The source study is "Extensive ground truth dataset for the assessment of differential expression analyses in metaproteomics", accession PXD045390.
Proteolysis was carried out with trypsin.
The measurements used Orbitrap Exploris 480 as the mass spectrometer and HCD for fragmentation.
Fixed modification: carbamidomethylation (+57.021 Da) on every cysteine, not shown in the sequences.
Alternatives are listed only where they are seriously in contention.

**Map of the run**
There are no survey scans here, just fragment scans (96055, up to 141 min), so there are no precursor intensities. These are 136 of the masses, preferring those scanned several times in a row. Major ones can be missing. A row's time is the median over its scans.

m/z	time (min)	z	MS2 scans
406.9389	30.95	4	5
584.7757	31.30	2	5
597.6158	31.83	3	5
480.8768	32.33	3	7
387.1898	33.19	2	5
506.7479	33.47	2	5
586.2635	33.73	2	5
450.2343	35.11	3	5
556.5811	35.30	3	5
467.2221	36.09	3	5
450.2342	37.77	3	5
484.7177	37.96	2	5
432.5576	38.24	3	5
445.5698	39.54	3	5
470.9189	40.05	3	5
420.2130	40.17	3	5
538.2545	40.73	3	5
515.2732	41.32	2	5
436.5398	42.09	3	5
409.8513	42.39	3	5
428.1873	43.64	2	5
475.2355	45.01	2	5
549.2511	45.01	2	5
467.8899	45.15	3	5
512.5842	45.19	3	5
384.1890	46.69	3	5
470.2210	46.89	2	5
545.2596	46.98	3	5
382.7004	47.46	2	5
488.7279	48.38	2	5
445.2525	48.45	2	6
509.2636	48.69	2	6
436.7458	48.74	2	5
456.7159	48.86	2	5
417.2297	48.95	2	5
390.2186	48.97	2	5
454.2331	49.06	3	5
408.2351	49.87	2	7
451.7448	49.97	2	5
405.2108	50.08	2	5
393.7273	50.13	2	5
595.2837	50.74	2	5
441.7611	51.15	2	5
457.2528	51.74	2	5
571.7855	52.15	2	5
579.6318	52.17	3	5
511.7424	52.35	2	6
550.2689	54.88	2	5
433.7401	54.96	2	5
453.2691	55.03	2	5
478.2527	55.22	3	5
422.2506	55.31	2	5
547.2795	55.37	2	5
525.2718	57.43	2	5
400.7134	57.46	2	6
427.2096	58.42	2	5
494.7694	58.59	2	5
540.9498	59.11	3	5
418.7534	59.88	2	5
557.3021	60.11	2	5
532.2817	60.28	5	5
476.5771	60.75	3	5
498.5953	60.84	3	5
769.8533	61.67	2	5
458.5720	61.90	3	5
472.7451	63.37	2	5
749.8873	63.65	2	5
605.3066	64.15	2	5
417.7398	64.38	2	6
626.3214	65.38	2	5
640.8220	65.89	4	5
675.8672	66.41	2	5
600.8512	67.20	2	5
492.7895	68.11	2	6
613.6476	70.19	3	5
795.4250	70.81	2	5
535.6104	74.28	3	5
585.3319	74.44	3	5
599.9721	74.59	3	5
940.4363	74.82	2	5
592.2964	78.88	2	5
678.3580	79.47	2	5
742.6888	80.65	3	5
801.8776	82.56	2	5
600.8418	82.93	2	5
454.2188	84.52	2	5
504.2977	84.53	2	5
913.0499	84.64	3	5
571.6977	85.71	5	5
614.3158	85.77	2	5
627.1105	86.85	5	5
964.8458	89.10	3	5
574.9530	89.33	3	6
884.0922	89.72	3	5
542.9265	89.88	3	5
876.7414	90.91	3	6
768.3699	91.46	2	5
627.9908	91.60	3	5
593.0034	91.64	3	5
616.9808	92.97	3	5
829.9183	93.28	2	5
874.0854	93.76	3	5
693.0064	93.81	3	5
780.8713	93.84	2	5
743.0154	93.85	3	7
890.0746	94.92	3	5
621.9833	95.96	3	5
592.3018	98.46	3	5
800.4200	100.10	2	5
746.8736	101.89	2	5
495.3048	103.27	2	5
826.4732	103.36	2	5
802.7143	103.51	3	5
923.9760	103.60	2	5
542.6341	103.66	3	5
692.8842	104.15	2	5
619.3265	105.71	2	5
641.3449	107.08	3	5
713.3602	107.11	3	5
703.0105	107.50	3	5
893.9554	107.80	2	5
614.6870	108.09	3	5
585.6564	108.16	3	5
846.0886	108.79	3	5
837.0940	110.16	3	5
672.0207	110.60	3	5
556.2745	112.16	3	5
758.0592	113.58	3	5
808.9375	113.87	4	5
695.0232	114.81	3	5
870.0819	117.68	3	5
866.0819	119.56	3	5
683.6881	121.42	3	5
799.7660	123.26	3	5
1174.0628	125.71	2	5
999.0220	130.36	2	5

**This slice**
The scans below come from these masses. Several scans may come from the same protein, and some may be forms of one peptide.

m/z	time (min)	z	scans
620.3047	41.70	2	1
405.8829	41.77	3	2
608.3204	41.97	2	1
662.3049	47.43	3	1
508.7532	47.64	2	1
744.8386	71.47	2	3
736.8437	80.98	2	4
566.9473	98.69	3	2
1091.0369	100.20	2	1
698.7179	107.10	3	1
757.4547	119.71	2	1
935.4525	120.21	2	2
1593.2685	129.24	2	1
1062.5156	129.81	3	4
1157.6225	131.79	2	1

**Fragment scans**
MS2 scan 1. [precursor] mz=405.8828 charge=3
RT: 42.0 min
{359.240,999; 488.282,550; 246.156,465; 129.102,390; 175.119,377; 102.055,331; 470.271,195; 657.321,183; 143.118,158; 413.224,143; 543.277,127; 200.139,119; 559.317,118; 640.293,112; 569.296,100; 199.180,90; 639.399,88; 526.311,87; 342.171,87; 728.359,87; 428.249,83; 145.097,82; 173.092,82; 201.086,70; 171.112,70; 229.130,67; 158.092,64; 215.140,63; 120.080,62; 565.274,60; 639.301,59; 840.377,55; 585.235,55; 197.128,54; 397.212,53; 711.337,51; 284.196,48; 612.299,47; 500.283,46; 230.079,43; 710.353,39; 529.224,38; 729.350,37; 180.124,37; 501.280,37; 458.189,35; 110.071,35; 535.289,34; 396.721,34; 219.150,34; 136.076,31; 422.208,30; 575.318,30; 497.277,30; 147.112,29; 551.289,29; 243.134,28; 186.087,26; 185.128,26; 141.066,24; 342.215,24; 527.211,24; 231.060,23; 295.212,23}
Peak identities: [(175.119, "y1"), (246.156, "y2"), (359.240, "y3"), (180.124, "y3++"), (488.282, "y4"), (559.317, "y5"), (200.139, "b2"), (428.249, "b4"), (543.277, "b5"), (657.321, "b6"), (728.359, "b7"), (158.092, "y1-NH3"), (229.130, "y2-NH3"), (342.215, "y3-NH3"), (470.271, "y4-H2O"), (295.212, "b3-H2O"), (640.293, "b6-NH3"), (710.353, "b7-H2O"), (840.377, "b8-NH3"), (173.092, "internal AE-CO"), (185.128, "internal LA"), (186.087, "internal NA"), (201.086, "internal AE"), (215.140, "internal EL-CO"), (231.060, "internal DD"), (243.134, "internal EL"), (458.189, "internal LDDN"), (102.055, "imm(E)")]
Candidate: AKLDDNAELAR, probability 95%
From: Isocitrate dehydrogenase [NADP] (icd, Q1MG04, Rhizobium johnstonii)

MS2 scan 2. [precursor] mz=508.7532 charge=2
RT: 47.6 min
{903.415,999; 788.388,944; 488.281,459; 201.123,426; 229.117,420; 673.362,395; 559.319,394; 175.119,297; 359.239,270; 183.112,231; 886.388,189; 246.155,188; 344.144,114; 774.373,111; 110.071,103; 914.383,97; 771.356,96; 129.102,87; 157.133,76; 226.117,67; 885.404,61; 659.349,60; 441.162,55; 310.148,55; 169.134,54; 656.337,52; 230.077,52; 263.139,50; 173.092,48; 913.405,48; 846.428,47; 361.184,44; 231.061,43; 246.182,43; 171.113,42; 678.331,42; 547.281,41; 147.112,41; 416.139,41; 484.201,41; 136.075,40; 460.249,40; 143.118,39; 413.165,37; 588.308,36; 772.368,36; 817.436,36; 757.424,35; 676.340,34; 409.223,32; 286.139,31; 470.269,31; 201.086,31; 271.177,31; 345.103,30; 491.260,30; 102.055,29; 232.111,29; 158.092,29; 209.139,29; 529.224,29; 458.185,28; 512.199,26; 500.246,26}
Relative to scan 1, this peptide measures about 199.13 Da lighter. Recurring here: that scan's y1, y2, y3, y4 and y5. Moved by the same mass: scan 1's b4 to 229.117 (b2 here), b5 to 344.144 (b3 here), b6 to 458.185 (b4 here), b7 to 529.224 (b5 here).
Peak identities: [(175.119, "y1"), (246.155, "y2"), (359.239, "y3"), (488.281, "y4"), (559.319, "y5"), (673.362, "y6"), (788.388, "y7"), (903.415, "y8"), (229.117, "b2"), (344.144, "b3"), (458.185, "b4"), (529.224, "b5"), (771.356, "b7"), (158.092, "y1-NH3"), (470.269, "y4-H2O"), (656.337, "y6-NH3"), (885.404, "y8-H2O"), (886.388, "y8-NH3"), (441.162, "b4-NH3"), (512.199, "b5-NH3"), (201.123, "a2"), (173.092, "internal AE-CO"), (201.086, "internal AE"), (230.077, "internal DN"), (231.061, "internal DD"), (345.103, "internal DDN"), (416.139, "internal DDNA"), (102.055, "imm(E)")]
Candidate: LDDNAELAR, probability 99%
From: Isocitrate dehydrogenase [NADP] (icd, Q1MG04, Rhizobium johnstonii)

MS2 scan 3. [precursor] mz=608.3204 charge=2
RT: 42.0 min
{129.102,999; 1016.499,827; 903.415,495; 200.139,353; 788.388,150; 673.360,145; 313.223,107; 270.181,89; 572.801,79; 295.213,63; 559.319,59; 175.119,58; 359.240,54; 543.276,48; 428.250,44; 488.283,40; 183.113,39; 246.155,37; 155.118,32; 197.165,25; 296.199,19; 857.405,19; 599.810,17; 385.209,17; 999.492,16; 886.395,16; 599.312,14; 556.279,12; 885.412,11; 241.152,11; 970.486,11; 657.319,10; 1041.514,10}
The same neutral mass as scan 1, at another charge and at about the same time. The peaks in common include that scan's b4, b5, b6, y1, y2, y3, y4 and y5.
Peak identities: [(175.119, "y1"), (246.155, "y2"), (359.240, "y3"), (488.283, "y4"), (559.319, "y5"), (673.360, "y6"), (788.388, "y7"), (903.415, "y8"), (1016.499, "y9"), (572.801, "y10++"), (200.139, "b2"), (313.223, "b3"), (428.250, "b4"), (543.276, "b5"), (657.319, "b6"), (857.405, "b8"), (970.486, "b9"), (1041.514, "b10"), (885.412, "y8-H2O"), (886.395, "y8-NH3"), (183.113, "b2-NH3"), (295.213, "b3-H2O"), (296.199, "b3-NH3"), (599.312, "precursor-H2O++"), (599.810, "precursor-NH3++"), (385.209, "internal AELA")]
Candidate: AKLDDNAELAR, probability 99%
From: Isocitrate dehydrogenase [NADP] (icd, Q1MG04, Rhizobium johnstonii)

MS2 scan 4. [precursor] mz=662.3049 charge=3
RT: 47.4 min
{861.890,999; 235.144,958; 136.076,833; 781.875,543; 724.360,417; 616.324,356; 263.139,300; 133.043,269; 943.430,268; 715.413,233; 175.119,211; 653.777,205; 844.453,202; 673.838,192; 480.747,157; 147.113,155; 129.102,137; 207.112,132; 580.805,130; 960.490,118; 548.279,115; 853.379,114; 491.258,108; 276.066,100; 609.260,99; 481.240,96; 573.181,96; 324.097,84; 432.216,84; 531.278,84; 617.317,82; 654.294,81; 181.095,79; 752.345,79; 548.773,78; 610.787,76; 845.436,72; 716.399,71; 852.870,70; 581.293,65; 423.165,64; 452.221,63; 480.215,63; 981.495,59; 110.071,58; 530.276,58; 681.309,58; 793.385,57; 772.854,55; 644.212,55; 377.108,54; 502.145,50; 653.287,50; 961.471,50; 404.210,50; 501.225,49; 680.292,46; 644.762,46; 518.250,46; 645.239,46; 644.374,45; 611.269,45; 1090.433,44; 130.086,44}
Peak identities: [(175.119, "y1"), (432.216, "y8++"), (960.490, "y9"), (480.747, "y9++"), (530.276, "y10++"), (580.805, "y11++"), (616.324, "y12++"), (673.838, "y13++"), (724.360, "y14++"), (781.875, "y15++"), (861.890, "y16++"), (943.430, "y17++"), (263.139, "b2"), (423.165, "b3"), (853.379, "y16-NH3++"), (235.144, "a2"), (276.066, "internal CD"), (133.043, "imm(C(cam))"), (136.076, "imm(Y)")]
Candidate: VYCDTDATVPSGTETGRR, probability 99%
From: Mandelate racemase/muconate lactonising family protein (RL3865, Q1MCH6, Rhizobium johnstonii)
Probably mixed in: LDNHEALVAADR, charge 2, m/z 662.34; its peaks: b5 609.260, y6 644.374, y7 715.413, b7 793.385, y8 844.453

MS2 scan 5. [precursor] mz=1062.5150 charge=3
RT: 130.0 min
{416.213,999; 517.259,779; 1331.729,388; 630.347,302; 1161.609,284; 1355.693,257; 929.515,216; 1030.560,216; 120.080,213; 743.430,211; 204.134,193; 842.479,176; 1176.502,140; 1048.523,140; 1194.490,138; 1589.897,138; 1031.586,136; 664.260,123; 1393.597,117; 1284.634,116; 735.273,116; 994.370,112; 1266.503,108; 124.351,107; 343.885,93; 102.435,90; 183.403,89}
Peak identities: [(204.134, "y2"), (416.213, "y4"), (517.259, "y5"), (630.347, "y6"), (743.430, "y7"), (929.515, "y9"), (1030.560, "y10"), (1161.609, "y11"), (1331.729, "y13"), (664.260, "b6"), (994.370, "b9"), (1194.490, "b11"), (1393.597, "b13"), (1176.502, "b11-H2O"), (120.080, "imm(F)")]
Candidate: NYDGDVQSDTVAQGFGSLGLMTSVLLTPDGK, probability 90%
From: Isocitrate dehydrogenase [NADP] (icd, Q1MG04, Rhizobium johnstonii)

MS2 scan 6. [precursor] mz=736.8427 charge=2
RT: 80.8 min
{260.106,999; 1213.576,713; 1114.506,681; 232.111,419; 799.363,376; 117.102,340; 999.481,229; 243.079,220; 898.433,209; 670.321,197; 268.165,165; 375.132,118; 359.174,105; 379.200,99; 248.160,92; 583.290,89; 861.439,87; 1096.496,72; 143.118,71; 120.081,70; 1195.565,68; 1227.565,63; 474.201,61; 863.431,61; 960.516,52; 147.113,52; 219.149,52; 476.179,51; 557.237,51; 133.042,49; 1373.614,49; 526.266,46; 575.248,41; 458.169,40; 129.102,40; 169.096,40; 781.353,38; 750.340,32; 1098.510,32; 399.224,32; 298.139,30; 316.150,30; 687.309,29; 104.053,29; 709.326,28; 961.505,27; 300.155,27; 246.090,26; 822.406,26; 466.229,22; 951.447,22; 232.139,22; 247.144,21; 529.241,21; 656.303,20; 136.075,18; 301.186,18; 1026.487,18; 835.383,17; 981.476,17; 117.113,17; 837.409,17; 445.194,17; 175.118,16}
Peak identities: [(147.113, "y1"), (248.160, "y2"), (379.200, "y3"), (526.266, "y4"), (583.290, "y5"), (670.321, "y6"), (799.363, "y7"), (898.433, "y8"), (999.481, "y9"), (1114.506, "y10"), (1213.576, "y11"), (1373.614, "y12"), (687.309, "y12++"), (260.106, "b2"), (359.174, "b3"), (474.201, "b4"), (575.248, "b5"), (129.102, "y1-H2O"), (781.353, "y7-H2O"), (981.476, "y9-H2O"), (1096.496, "y10-H2O"), (1195.565, "y11-H2O"), (557.237, "b5-H2O"), (656.303, "b6-H2O"), (232.111, "a2"), (298.139, "internal VDT-H2O"), (316.150, "internal VDT"), (375.132, "internal CVD"), (445.194, "internal DTVE"), (476.179, "internal CVDT"), (104.053, "imm(M)"), (120.081, "imm(F)"), (133.042, "imm(C(cam))")]
Candidate: VCVDTVESGFMTK, probability 99%
From: Isocitrate dehydrogenase [NADP] (icd, Q1MG04, Rhizobium johnstonii)
Probably mixed in: VFSNYLNYGDGPK, charge 2, m/z 737.36; its peaks: b2 247.144, y3 301.186, y7 750.340, y9 1026.487, y11 1227.565

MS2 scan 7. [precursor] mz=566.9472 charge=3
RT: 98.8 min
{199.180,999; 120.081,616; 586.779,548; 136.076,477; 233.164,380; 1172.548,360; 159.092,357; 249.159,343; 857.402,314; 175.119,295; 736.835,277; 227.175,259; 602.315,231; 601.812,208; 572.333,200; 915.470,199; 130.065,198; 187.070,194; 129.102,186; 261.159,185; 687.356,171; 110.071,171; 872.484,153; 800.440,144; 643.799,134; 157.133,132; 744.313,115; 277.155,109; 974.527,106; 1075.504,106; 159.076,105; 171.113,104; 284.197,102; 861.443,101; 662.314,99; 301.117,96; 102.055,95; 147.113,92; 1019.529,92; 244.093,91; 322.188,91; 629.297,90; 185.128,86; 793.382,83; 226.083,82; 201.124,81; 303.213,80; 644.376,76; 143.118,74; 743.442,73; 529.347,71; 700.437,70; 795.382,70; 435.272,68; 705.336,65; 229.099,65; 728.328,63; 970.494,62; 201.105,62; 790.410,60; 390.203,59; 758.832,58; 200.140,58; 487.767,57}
Peak identities: [(175.119, "y1"), (322.188, "y2"), (435.272, "y3"), (572.333, "y4"), (687.356, "y5"), (800.440, "y6"), (915.470, "y7"), (1075.504, "y8"), (1172.548, "y9"), (586.779, "y9++"), (643.799, "y10++"), (736.835, "y12++"), (793.382, "y13++"), (227.175, "b2"), (284.197, "b3"), (728.328, "y12-NH3++"), (199.180, "a2"), (143.118, "internal LG-CO"), (159.076, "internal GE-CO"), (171.113, "internal LG"), (187.070, "internal GE"), (226.083, "internal EN-H2O"), (244.093, "internal EN"), (102.055, "imm(E)"), (110.071, "imm(H)"), (120.081, "imm(F)")]
Candidate: LLGENPCDIDHLFR, probability 99%
From: Mandelate racemase/muconate lactonising family protein (RL3865, Q1MCH6, Rhizobium johnstonii)
Probably mixed in: FLENLGSWNPMLAKDDEKR, charge 4, m/z 566.53; its peaks: b2 261.159, y2 303.213, b3 390.203, y5 662.314, y6 790.410, y7 861.443, y8 974.527

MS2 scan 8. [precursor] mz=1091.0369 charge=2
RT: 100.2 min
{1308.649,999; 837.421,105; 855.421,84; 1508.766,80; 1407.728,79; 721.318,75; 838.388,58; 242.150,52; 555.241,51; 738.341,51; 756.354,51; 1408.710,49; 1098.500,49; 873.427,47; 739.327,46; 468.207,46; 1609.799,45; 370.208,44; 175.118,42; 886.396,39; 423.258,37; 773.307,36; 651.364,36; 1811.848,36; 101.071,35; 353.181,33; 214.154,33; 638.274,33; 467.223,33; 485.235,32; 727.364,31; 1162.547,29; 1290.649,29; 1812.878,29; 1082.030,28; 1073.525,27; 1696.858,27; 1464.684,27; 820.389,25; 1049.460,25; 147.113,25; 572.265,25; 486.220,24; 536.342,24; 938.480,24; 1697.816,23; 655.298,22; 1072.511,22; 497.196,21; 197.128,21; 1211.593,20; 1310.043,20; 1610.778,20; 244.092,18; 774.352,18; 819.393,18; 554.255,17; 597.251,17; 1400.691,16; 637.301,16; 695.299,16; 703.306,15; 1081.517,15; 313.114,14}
Peak identities: [(147.113, "y1"), (423.258, "y3"), (536.342, "y4"), (651.364, "y5"), (837.421, "y7"), (938.480, "y8"), (1098.500, "y9"), (1211.593, "y10"), (1308.649, "y11"), (1407.728, "y12"), (1508.766, "y13"), (1609.799, "y14"), (1696.858, "y15"), (1811.848, "y16"), (242.150, "b2"), (370.208, "b3"), (485.235, "b4"), (572.265, "b5"), (774.352, "b7"), (873.427, "b8"), (1290.649, "y11-H2O"), (353.181, "b3-NH3"), (467.223, "b4-H2O"), (468.207, "b4-NH3"), (554.255, "b5-H2O"), (555.241, "b5-NH3"), (655.298, "b6-H2O"), (756.354, "b7-H2O"), (855.421, "b8-H2O"), (101.071, "a1"), (214.154, "a2"), (1082.030, "precursor-H2O++"), (197.128, "internal VP"), (244.092, "internal QD")]
Candidate: QLQDSTTVPICTGEDIYLK, probability 99%
From: Mandelate racemase/muconate lactonising family protein (RL3865, Q1MCH6, Rhizobium johnstonii)

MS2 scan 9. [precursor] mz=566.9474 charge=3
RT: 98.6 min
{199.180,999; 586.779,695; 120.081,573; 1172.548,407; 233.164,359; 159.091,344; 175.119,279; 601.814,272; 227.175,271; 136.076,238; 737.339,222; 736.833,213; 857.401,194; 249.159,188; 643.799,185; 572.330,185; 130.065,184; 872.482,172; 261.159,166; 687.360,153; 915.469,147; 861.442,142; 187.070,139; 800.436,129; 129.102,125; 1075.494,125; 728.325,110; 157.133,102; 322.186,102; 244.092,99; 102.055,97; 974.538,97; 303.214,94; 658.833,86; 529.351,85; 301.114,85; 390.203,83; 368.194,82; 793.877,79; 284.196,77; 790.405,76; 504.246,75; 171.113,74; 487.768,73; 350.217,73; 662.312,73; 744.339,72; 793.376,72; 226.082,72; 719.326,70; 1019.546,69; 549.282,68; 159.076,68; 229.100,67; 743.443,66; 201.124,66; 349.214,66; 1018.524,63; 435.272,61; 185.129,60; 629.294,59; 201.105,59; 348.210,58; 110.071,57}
Same precursor as scan 7 and at about the same time. The peaks in common include that scan's y6, y7, y8, y9, y9++, y10++, y12++ and y13++.
Peak identities: [(175.119, "y1"), (322.186, "y2"), (435.272, "y3"), (572.330, "y4"), (687.360, "y5"), (800.436, "y6"), (915.469, "y7"), (1075.494, "y8"), (1172.548, "y9"), (586.779, "y9++"), (643.799, "y10++"), (736.833, "y12++"), (793.376, "y13++"), (227.175, "b2"), (284.196, "b3"), (728.325, "y12-NH3++"), (199.180, "a2"), (159.076, "internal GE-CO"), (171.113, "internal LG"), (187.070, "internal GE"), (226.082, "internal EN-H2O"), (244.092, "internal EN"), (301.114, "internal GEN"), (102.055, "imm(E)"), (110.071, "imm(H)"), (120.081, "imm(F)"), (737.339, "y12++ 13C"), (793.877, "y13++ 13C")]
Candidate: LLGENPCDIDHLFR, probability 99%
From: Mandelate racemase/muconate lactonising family protein (RL3865, Q1MCH6, Rhizobium johnstonii)
Probably mixed in: FLENLGSWNPMLAKDDEKR, charge 4, m/z 566.53; its peaks: b2 261.159, y2 303.214, b3 390.203, b4 504.246, y5 662.312, y6 790.405, y7 861.442

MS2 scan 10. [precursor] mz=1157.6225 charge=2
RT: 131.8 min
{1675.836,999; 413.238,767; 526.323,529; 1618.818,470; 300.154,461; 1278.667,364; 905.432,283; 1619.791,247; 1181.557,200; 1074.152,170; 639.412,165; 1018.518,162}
Peak identities: [(1278.667, "y11"), (1618.818, "y14"), (1675.836, "y15"), (300.154, "b3"), (413.238, "b4"), (526.323, "b5"), (639.412, "b6")]
Candidate: DLALLIGPDQPWLSTTAFLDK, probability 90%
From: Isocitrate dehydrogenase [NADP] (icd, Q1MG04, Rhizobium johnstonii)

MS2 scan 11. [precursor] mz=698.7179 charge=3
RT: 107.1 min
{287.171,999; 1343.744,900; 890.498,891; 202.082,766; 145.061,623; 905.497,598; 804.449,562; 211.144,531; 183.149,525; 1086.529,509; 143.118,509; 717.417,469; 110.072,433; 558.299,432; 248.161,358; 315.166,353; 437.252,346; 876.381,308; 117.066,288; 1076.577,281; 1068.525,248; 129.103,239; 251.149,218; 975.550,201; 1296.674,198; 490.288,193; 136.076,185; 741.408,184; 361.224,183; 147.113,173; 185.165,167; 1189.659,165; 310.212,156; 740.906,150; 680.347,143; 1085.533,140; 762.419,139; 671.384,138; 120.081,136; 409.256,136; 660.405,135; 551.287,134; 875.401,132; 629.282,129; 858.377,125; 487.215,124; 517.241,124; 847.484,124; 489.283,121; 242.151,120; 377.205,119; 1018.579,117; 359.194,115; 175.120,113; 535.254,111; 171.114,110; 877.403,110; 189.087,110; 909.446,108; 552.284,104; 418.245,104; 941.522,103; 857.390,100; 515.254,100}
Peak identities: [(147.113, "y1"), (248.161, "y2"), (377.205, "y3"), (490.288, "y4"), (717.417, "y7"), (804.449, "y8"), (905.497, "y9"), (1018.579, "y10"), (1343.744, "y13"), (740.906, "y14++"), (890.498, "y17++"), (975.550, "y19++"), (145.061, "b2"), (202.082, "b3"), (315.166, "b4"), (1076.577, "b11"), (1189.659, "b12"), (129.103, "y1-H2O"), (359.194, "y3-H2O"), (117.066, "a2"), (287.171, "a4"), (143.118, "internal GI-CO"), (171.114, "internal GI"), (189.087, "internal TS"), (251.149, "internal IH"), (437.252, "internal SVIH"), (110.072, "imm(H)"), (741.408, "y14++ 13C")]
Candidate: SGGISVIHPDLLTSGGILETK, probability 80%; or SGGLSVIHPDLLTSGGILETK, probability 15%
The I/L forms fit the peaks equally well.
From: Mandelate racemase/muconate lactonising family protein (RL3865, Q1MCH6, Rhizobium johnstonii)

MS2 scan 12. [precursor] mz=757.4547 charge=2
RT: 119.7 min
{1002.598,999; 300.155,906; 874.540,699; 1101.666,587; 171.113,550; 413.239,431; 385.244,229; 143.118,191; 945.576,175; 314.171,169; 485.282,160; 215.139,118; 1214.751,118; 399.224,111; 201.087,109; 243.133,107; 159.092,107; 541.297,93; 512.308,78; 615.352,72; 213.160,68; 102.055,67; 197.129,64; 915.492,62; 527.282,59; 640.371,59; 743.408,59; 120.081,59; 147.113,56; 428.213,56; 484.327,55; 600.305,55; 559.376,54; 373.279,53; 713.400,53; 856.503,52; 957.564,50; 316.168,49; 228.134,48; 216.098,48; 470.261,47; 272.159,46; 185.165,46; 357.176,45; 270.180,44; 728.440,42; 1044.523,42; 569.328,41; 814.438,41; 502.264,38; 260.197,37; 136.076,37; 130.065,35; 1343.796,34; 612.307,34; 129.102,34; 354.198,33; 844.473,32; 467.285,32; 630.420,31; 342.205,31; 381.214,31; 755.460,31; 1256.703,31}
Peak identities: [(147.113, "y1"), (260.197, "y2"), (373.279, "y3"), (559.376, "y5"), (630.420, "y6"), (874.540, "y8"), (945.576, "y9"), (1002.598, "y10"), (1101.666, "y11"), (1214.751, "y12"), (1343.796, "y13"), (171.113, "b2"), (300.155, "b3"), (413.239, "b4"), (512.308, "b5"), (569.328, "b6"), (640.371, "b7"), (129.102, "y1-H2O"), (143.118, "a2"), (272.159, "a3"), (385.244, "a4"), (185.165, "internal IV-CO"), (201.087, "internal AE"), (213.160, "internal IV"), (215.139, "internal EI-CO"), (243.133, "internal EI"), (270.180, "internal IVG"), (314.171, "internal AEI"), (316.168, "internal APF"), (342.205, "internal EIV"), (399.224, "internal EIVG"), (502.264, "internal PFASV"), (615.352, "internal PFASVL"), (102.055, "imm(E)"), (120.081, "imm(F)")]
Candidate: VAEIVGAPFASVLLK, probability 99%
From: Mandelate racemase/muconate lactonising family protein (RL3865, Q1MCH6, Rhizobium johnstonii)
Probably mixed in: GLGEMNAEQLWETTLDPNVR, charge 3, m/z 758.37; its peaks: b3 228.134, b4 357.176, y4 485.282, y5 600.305, y7 814.438, y8 915.492

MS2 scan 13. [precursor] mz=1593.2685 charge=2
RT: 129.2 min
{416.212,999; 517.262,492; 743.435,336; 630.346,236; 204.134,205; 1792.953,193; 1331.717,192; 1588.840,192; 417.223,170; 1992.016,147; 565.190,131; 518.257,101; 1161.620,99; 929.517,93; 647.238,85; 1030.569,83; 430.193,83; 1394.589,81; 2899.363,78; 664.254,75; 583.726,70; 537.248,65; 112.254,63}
Same neutral mass as scan 5, in a different charge state. Shared peaks include that scan's y4, y5, y6, y7, y9, y10, y11 and y13.
Peak identities: [(204.134, "y2"), (416.212, "y4"), (517.262, "y5"), (630.346, "y6"), (743.435, "y7"), (929.517, "y9"), (1030.569, "y10"), (1161.620, "y11"), (1331.717, "y13"), (1588.840, "y16"), (1792.953, "y18"), (1992.016, "y20"), (565.190, "b5"), (664.254, "b6"), (647.238, "b6-NH3"), (430.193, "internal DVQS")]
Candidate: NYDGDVQSDTVAQGFGSLGLMTSVLLTPDGK, probability 90%
From: Isocitrate dehydrogenase [NADP] (icd, Q1MG04, Rhizobium johnstonii)

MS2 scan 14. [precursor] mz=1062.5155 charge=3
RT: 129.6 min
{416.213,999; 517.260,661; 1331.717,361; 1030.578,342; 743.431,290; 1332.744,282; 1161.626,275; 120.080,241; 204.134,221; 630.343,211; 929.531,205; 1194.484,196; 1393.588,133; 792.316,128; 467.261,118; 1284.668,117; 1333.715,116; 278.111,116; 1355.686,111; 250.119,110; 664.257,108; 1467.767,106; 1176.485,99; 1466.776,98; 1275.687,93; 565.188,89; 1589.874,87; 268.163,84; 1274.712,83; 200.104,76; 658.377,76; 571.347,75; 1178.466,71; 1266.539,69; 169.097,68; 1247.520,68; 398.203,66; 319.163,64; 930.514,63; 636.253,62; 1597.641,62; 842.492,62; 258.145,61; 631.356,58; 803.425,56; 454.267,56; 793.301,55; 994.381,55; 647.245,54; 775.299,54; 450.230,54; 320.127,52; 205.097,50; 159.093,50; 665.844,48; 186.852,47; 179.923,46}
Same precursor as scan 5 and at about the same time. The peaks in common include that scan's y4, y5, y6, y7, y9, y10, y11 and y13.
Peak identities: [(204.134, "y2"), (319.163, "y3"), (416.213, "y4"), (517.260, "y5"), (630.343, "y6"), (743.431, "y7"), (842.492, "y8"), (929.531, "y9"), (1030.578, "y10"), (1161.626, "y11"), (1274.712, "y12"), (1331.717, "y13"), (278.111, "b2"), (565.188, "b5"), (664.257, "b6"), (792.316, "b7"), (994.381, "b9"), (1194.484, "b11"), (1393.588, "b13"), (398.203, "y4-H2O"), (775.299, "b7-NH3"), (1176.485, "b11-H2O"), (1247.520, "b12-H2O"), (250.119, "a2"), (200.104, "internal AQ"), (205.097, "internal GF"), (258.145, "internal GSL"), (320.127, "internal MTS"), (120.080, "imm(F)")]
Candidate: NYDGDVQSDTVAQGFGSLGLMTSVLLTPDGK, probability 99%
From: Isocitrate dehydrogenase [NADP] (icd, Q1MG04, Rhizobium johnstonii)

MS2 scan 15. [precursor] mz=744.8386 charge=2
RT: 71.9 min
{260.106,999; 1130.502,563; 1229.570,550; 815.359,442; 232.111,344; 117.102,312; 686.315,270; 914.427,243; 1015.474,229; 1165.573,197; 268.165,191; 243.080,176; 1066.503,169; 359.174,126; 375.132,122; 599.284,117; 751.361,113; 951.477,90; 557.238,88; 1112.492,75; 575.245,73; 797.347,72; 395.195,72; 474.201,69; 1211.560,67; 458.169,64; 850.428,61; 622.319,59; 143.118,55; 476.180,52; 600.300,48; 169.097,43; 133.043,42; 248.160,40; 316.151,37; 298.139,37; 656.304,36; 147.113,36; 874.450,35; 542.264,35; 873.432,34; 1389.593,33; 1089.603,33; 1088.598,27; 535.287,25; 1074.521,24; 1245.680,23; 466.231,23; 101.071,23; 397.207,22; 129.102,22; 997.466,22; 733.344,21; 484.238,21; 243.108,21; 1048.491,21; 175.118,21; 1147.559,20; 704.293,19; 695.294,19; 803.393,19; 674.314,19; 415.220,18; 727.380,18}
Compared with scan 6, the neutral mass is about 15.99 Da heavier. The peaks in common include that scan's b2, b3, b4, b5, y1 and y2. Moved by the same mass: scan 6's y3 to 395.195, y4 to 542.264, y5 to 599.284, y6 to 686.315, y7 to 815.359.
Peak identities: [(147.113, "y1"), (248.160, "y2"), (395.195, "y3"), (542.264, "y4"), (599.284, "y5"), (686.315, "y6"), (815.359, "y7"), (914.427, "y8"), (1015.474, "y9"), (1130.502, "y10"), (1229.570, "y11"), (1389.593, "y12"), (260.106, "b2"), (359.174, "b3"), (474.201, "b4"), (575.245, "b5"), (674.314, "b6"), (129.102, "y1-H2O"), (535.287, "y5-CH4SO"), (622.319, "y6-CH4SO"), (751.361, "y7-CH4SO"), (797.347, "y7-H2O"), (850.428, "y8-CH4SO"), (951.477, "y9-CH4SO"), (997.466, "y9-H2O"), (1066.503, "y10-CH4SO"), (1112.492, "y10-H2O"), (1165.573, "y11-CH4SO"), (1211.560, "y11-H2O"), (557.238, "b5-H2O"), (656.304, "b6-H2O"), (232.111, "a2"), (298.139, "internal VDT-H2O"), (316.151, "internal VDT"), (375.132, "internal CVD"), (415.220, "internal VDTV"), (476.180, "internal CVDT"), (133.043, "imm(C(cam))")]
Candidate: VCVDTVESGFM(+15.99)TK, probability 99%
From: Isocitrate dehydrogenase [NADP] (icd, Q1MG04, Rhizobium johnstonii)

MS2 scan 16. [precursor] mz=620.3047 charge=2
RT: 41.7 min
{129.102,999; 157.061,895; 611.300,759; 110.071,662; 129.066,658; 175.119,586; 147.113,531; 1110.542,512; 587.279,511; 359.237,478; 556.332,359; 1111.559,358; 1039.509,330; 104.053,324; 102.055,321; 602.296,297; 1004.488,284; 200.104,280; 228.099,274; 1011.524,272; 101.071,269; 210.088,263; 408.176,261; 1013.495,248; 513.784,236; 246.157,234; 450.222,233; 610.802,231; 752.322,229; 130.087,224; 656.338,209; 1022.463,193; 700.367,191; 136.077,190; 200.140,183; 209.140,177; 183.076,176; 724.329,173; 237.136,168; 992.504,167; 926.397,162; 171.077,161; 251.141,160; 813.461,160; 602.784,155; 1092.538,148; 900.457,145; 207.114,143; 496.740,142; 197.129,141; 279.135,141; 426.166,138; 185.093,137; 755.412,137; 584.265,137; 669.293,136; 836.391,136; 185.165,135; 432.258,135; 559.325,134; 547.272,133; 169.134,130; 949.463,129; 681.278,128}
Compared with scan 1, the neutral mass is about 23.97 Da heavier. Recurring here: that scan's b2, y1, y2, y3 and y5. Shifted by that mass: scan 1's b6 to 681.278, b7 to 752.322.
Peak identities: [(175.119, "y1"), (246.157, "y2"), (359.237, "y3"), (559.325, "y5"), (200.140, "b2"), (681.278, "b6"), (752.322, "b7"), (656.338, "y6-NH3"), (1022.463, "y9-H2O"), (611.300, "precursor-H2O++"), (102.055, "imm(E)")]
Candidate: AKLDDNAELAR plus an aluminium ion in place of three protons (+23.958 Da), site not determined, probability 90%
From: Isocitrate dehydrogenase [NADP] (icd, Q1MG04, Rhizobium johnstonii)

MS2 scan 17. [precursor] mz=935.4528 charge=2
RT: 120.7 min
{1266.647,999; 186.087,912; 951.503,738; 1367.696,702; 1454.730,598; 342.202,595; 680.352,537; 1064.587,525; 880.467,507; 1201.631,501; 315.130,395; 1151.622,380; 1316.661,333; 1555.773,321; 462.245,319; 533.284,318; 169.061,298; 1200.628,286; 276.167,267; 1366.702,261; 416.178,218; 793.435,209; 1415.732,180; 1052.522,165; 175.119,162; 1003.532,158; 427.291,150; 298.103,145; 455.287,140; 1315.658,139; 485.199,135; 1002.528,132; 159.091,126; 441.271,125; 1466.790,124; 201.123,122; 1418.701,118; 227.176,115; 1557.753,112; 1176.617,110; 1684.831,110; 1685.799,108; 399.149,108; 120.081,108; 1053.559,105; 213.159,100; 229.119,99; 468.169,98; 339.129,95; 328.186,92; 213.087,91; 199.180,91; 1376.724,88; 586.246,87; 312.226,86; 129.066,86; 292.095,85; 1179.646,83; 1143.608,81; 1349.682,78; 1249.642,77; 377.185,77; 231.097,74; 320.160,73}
Peak identities: [(175.119, "y1"), (276.167, "y2"), (462.245, "y3"), (533.284, "y4"), (680.352, "y5"), (793.435, "y6"), (880.467, "y7"), (951.503, "y8"), (1064.587, "y9"), (1151.622, "y10"), (1266.647, "y11"), (1367.696, "y12"), (1454.730, "y13"), (1555.773, "y14"), (1684.831, "y15"), (186.087, "b2"), (315.130, "b3"), (416.178, "b4"), (1349.682, "y12-H2O"), (169.061, "b2-NH3"), (298.103, "b3-NH3"), (399.149, "b4-NH3"), (485.199, "b5-H2O"), (586.246, "b6-H2O"), (201.123, "internal SI"), (213.087, "internal ET-H2O"), (231.097, "internal ET"), (120.081, "imm(F)"), (159.091, "imm(W)")]
Candidate: GQETSTN(+0.98)SIASIFAWTR, probability 99%
From: Isocitrate dehydrogenase [NADP] (icd, Q1MG04, Rhizobium johnstonii)

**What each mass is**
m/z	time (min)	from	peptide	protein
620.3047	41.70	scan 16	AKLDDNAELAR + an aluminium ion in place of three protons (+23.958 Da) (site open)	icd
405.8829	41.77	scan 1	AKLDDNAELAR	icd
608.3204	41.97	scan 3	AKLDDNAELAR	icd
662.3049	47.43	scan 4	VYCDTDATVPSGTETGRR	Mandelate racemase/muconate lactonising family protein (Q1MCH6)
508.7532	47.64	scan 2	LDDNAELAR	icd
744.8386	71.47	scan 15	VCVDTVESGFM(+15.99)TK	icd
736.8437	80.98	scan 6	VCVDTVESGFMTK	icd
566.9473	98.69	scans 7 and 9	LLGENPCDIDHLFR	Mandelate racemase/muconate lactonising family protein (Q1MCH6)
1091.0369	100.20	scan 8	QLQDSTTVPICTGEDIYLK	Mandelate racemase/muconate lactonising family protein (Q1MCH6)
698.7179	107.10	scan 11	SGGISVIHPDLLTSGGILETK (I or L uncertain)	Mandelate racemase/muconate lactonising family protein (Q1MCH6)
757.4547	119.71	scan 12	VAEIVGAPFASVLLK	Mandelate racemase/muconate lactonising family protein (Q1MCH6)
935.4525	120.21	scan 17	GQETSTN(+0.98)SIASIFAWTR	icd
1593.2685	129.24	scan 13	NYDGDVQSDTVAQGFGSLGLMTSVLLTPDGK	icd
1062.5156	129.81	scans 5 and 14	NYDGDVQSDTVAQGFGSLGLMTSVLLTPDGK	icd
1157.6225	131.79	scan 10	DLALLIGPDQPWLSTTAFLDK	icd

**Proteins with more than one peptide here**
- Scans 1, 2, 3, 5, 6, 10, 13, 14, 15, 16 and 17: 6 peptides of Isocitrate dehydrogenase [NADP] (icd, Q1MG04, Rhizobium johnstonii). These scans cover residues 269-299, 320-336, 342-352 and 360-393 of its 403 residues.
- Scans 4, 7, 8, 9, 11 and 12: 5 peptides of Mandelate racemase/muconate lactonising family protein (RL3865, Q1MCH6, Rhizobium johnstonii). These scans cover residues 30-44, 73-86, 134-151, 292-310 and 319-339 of its 453 residues.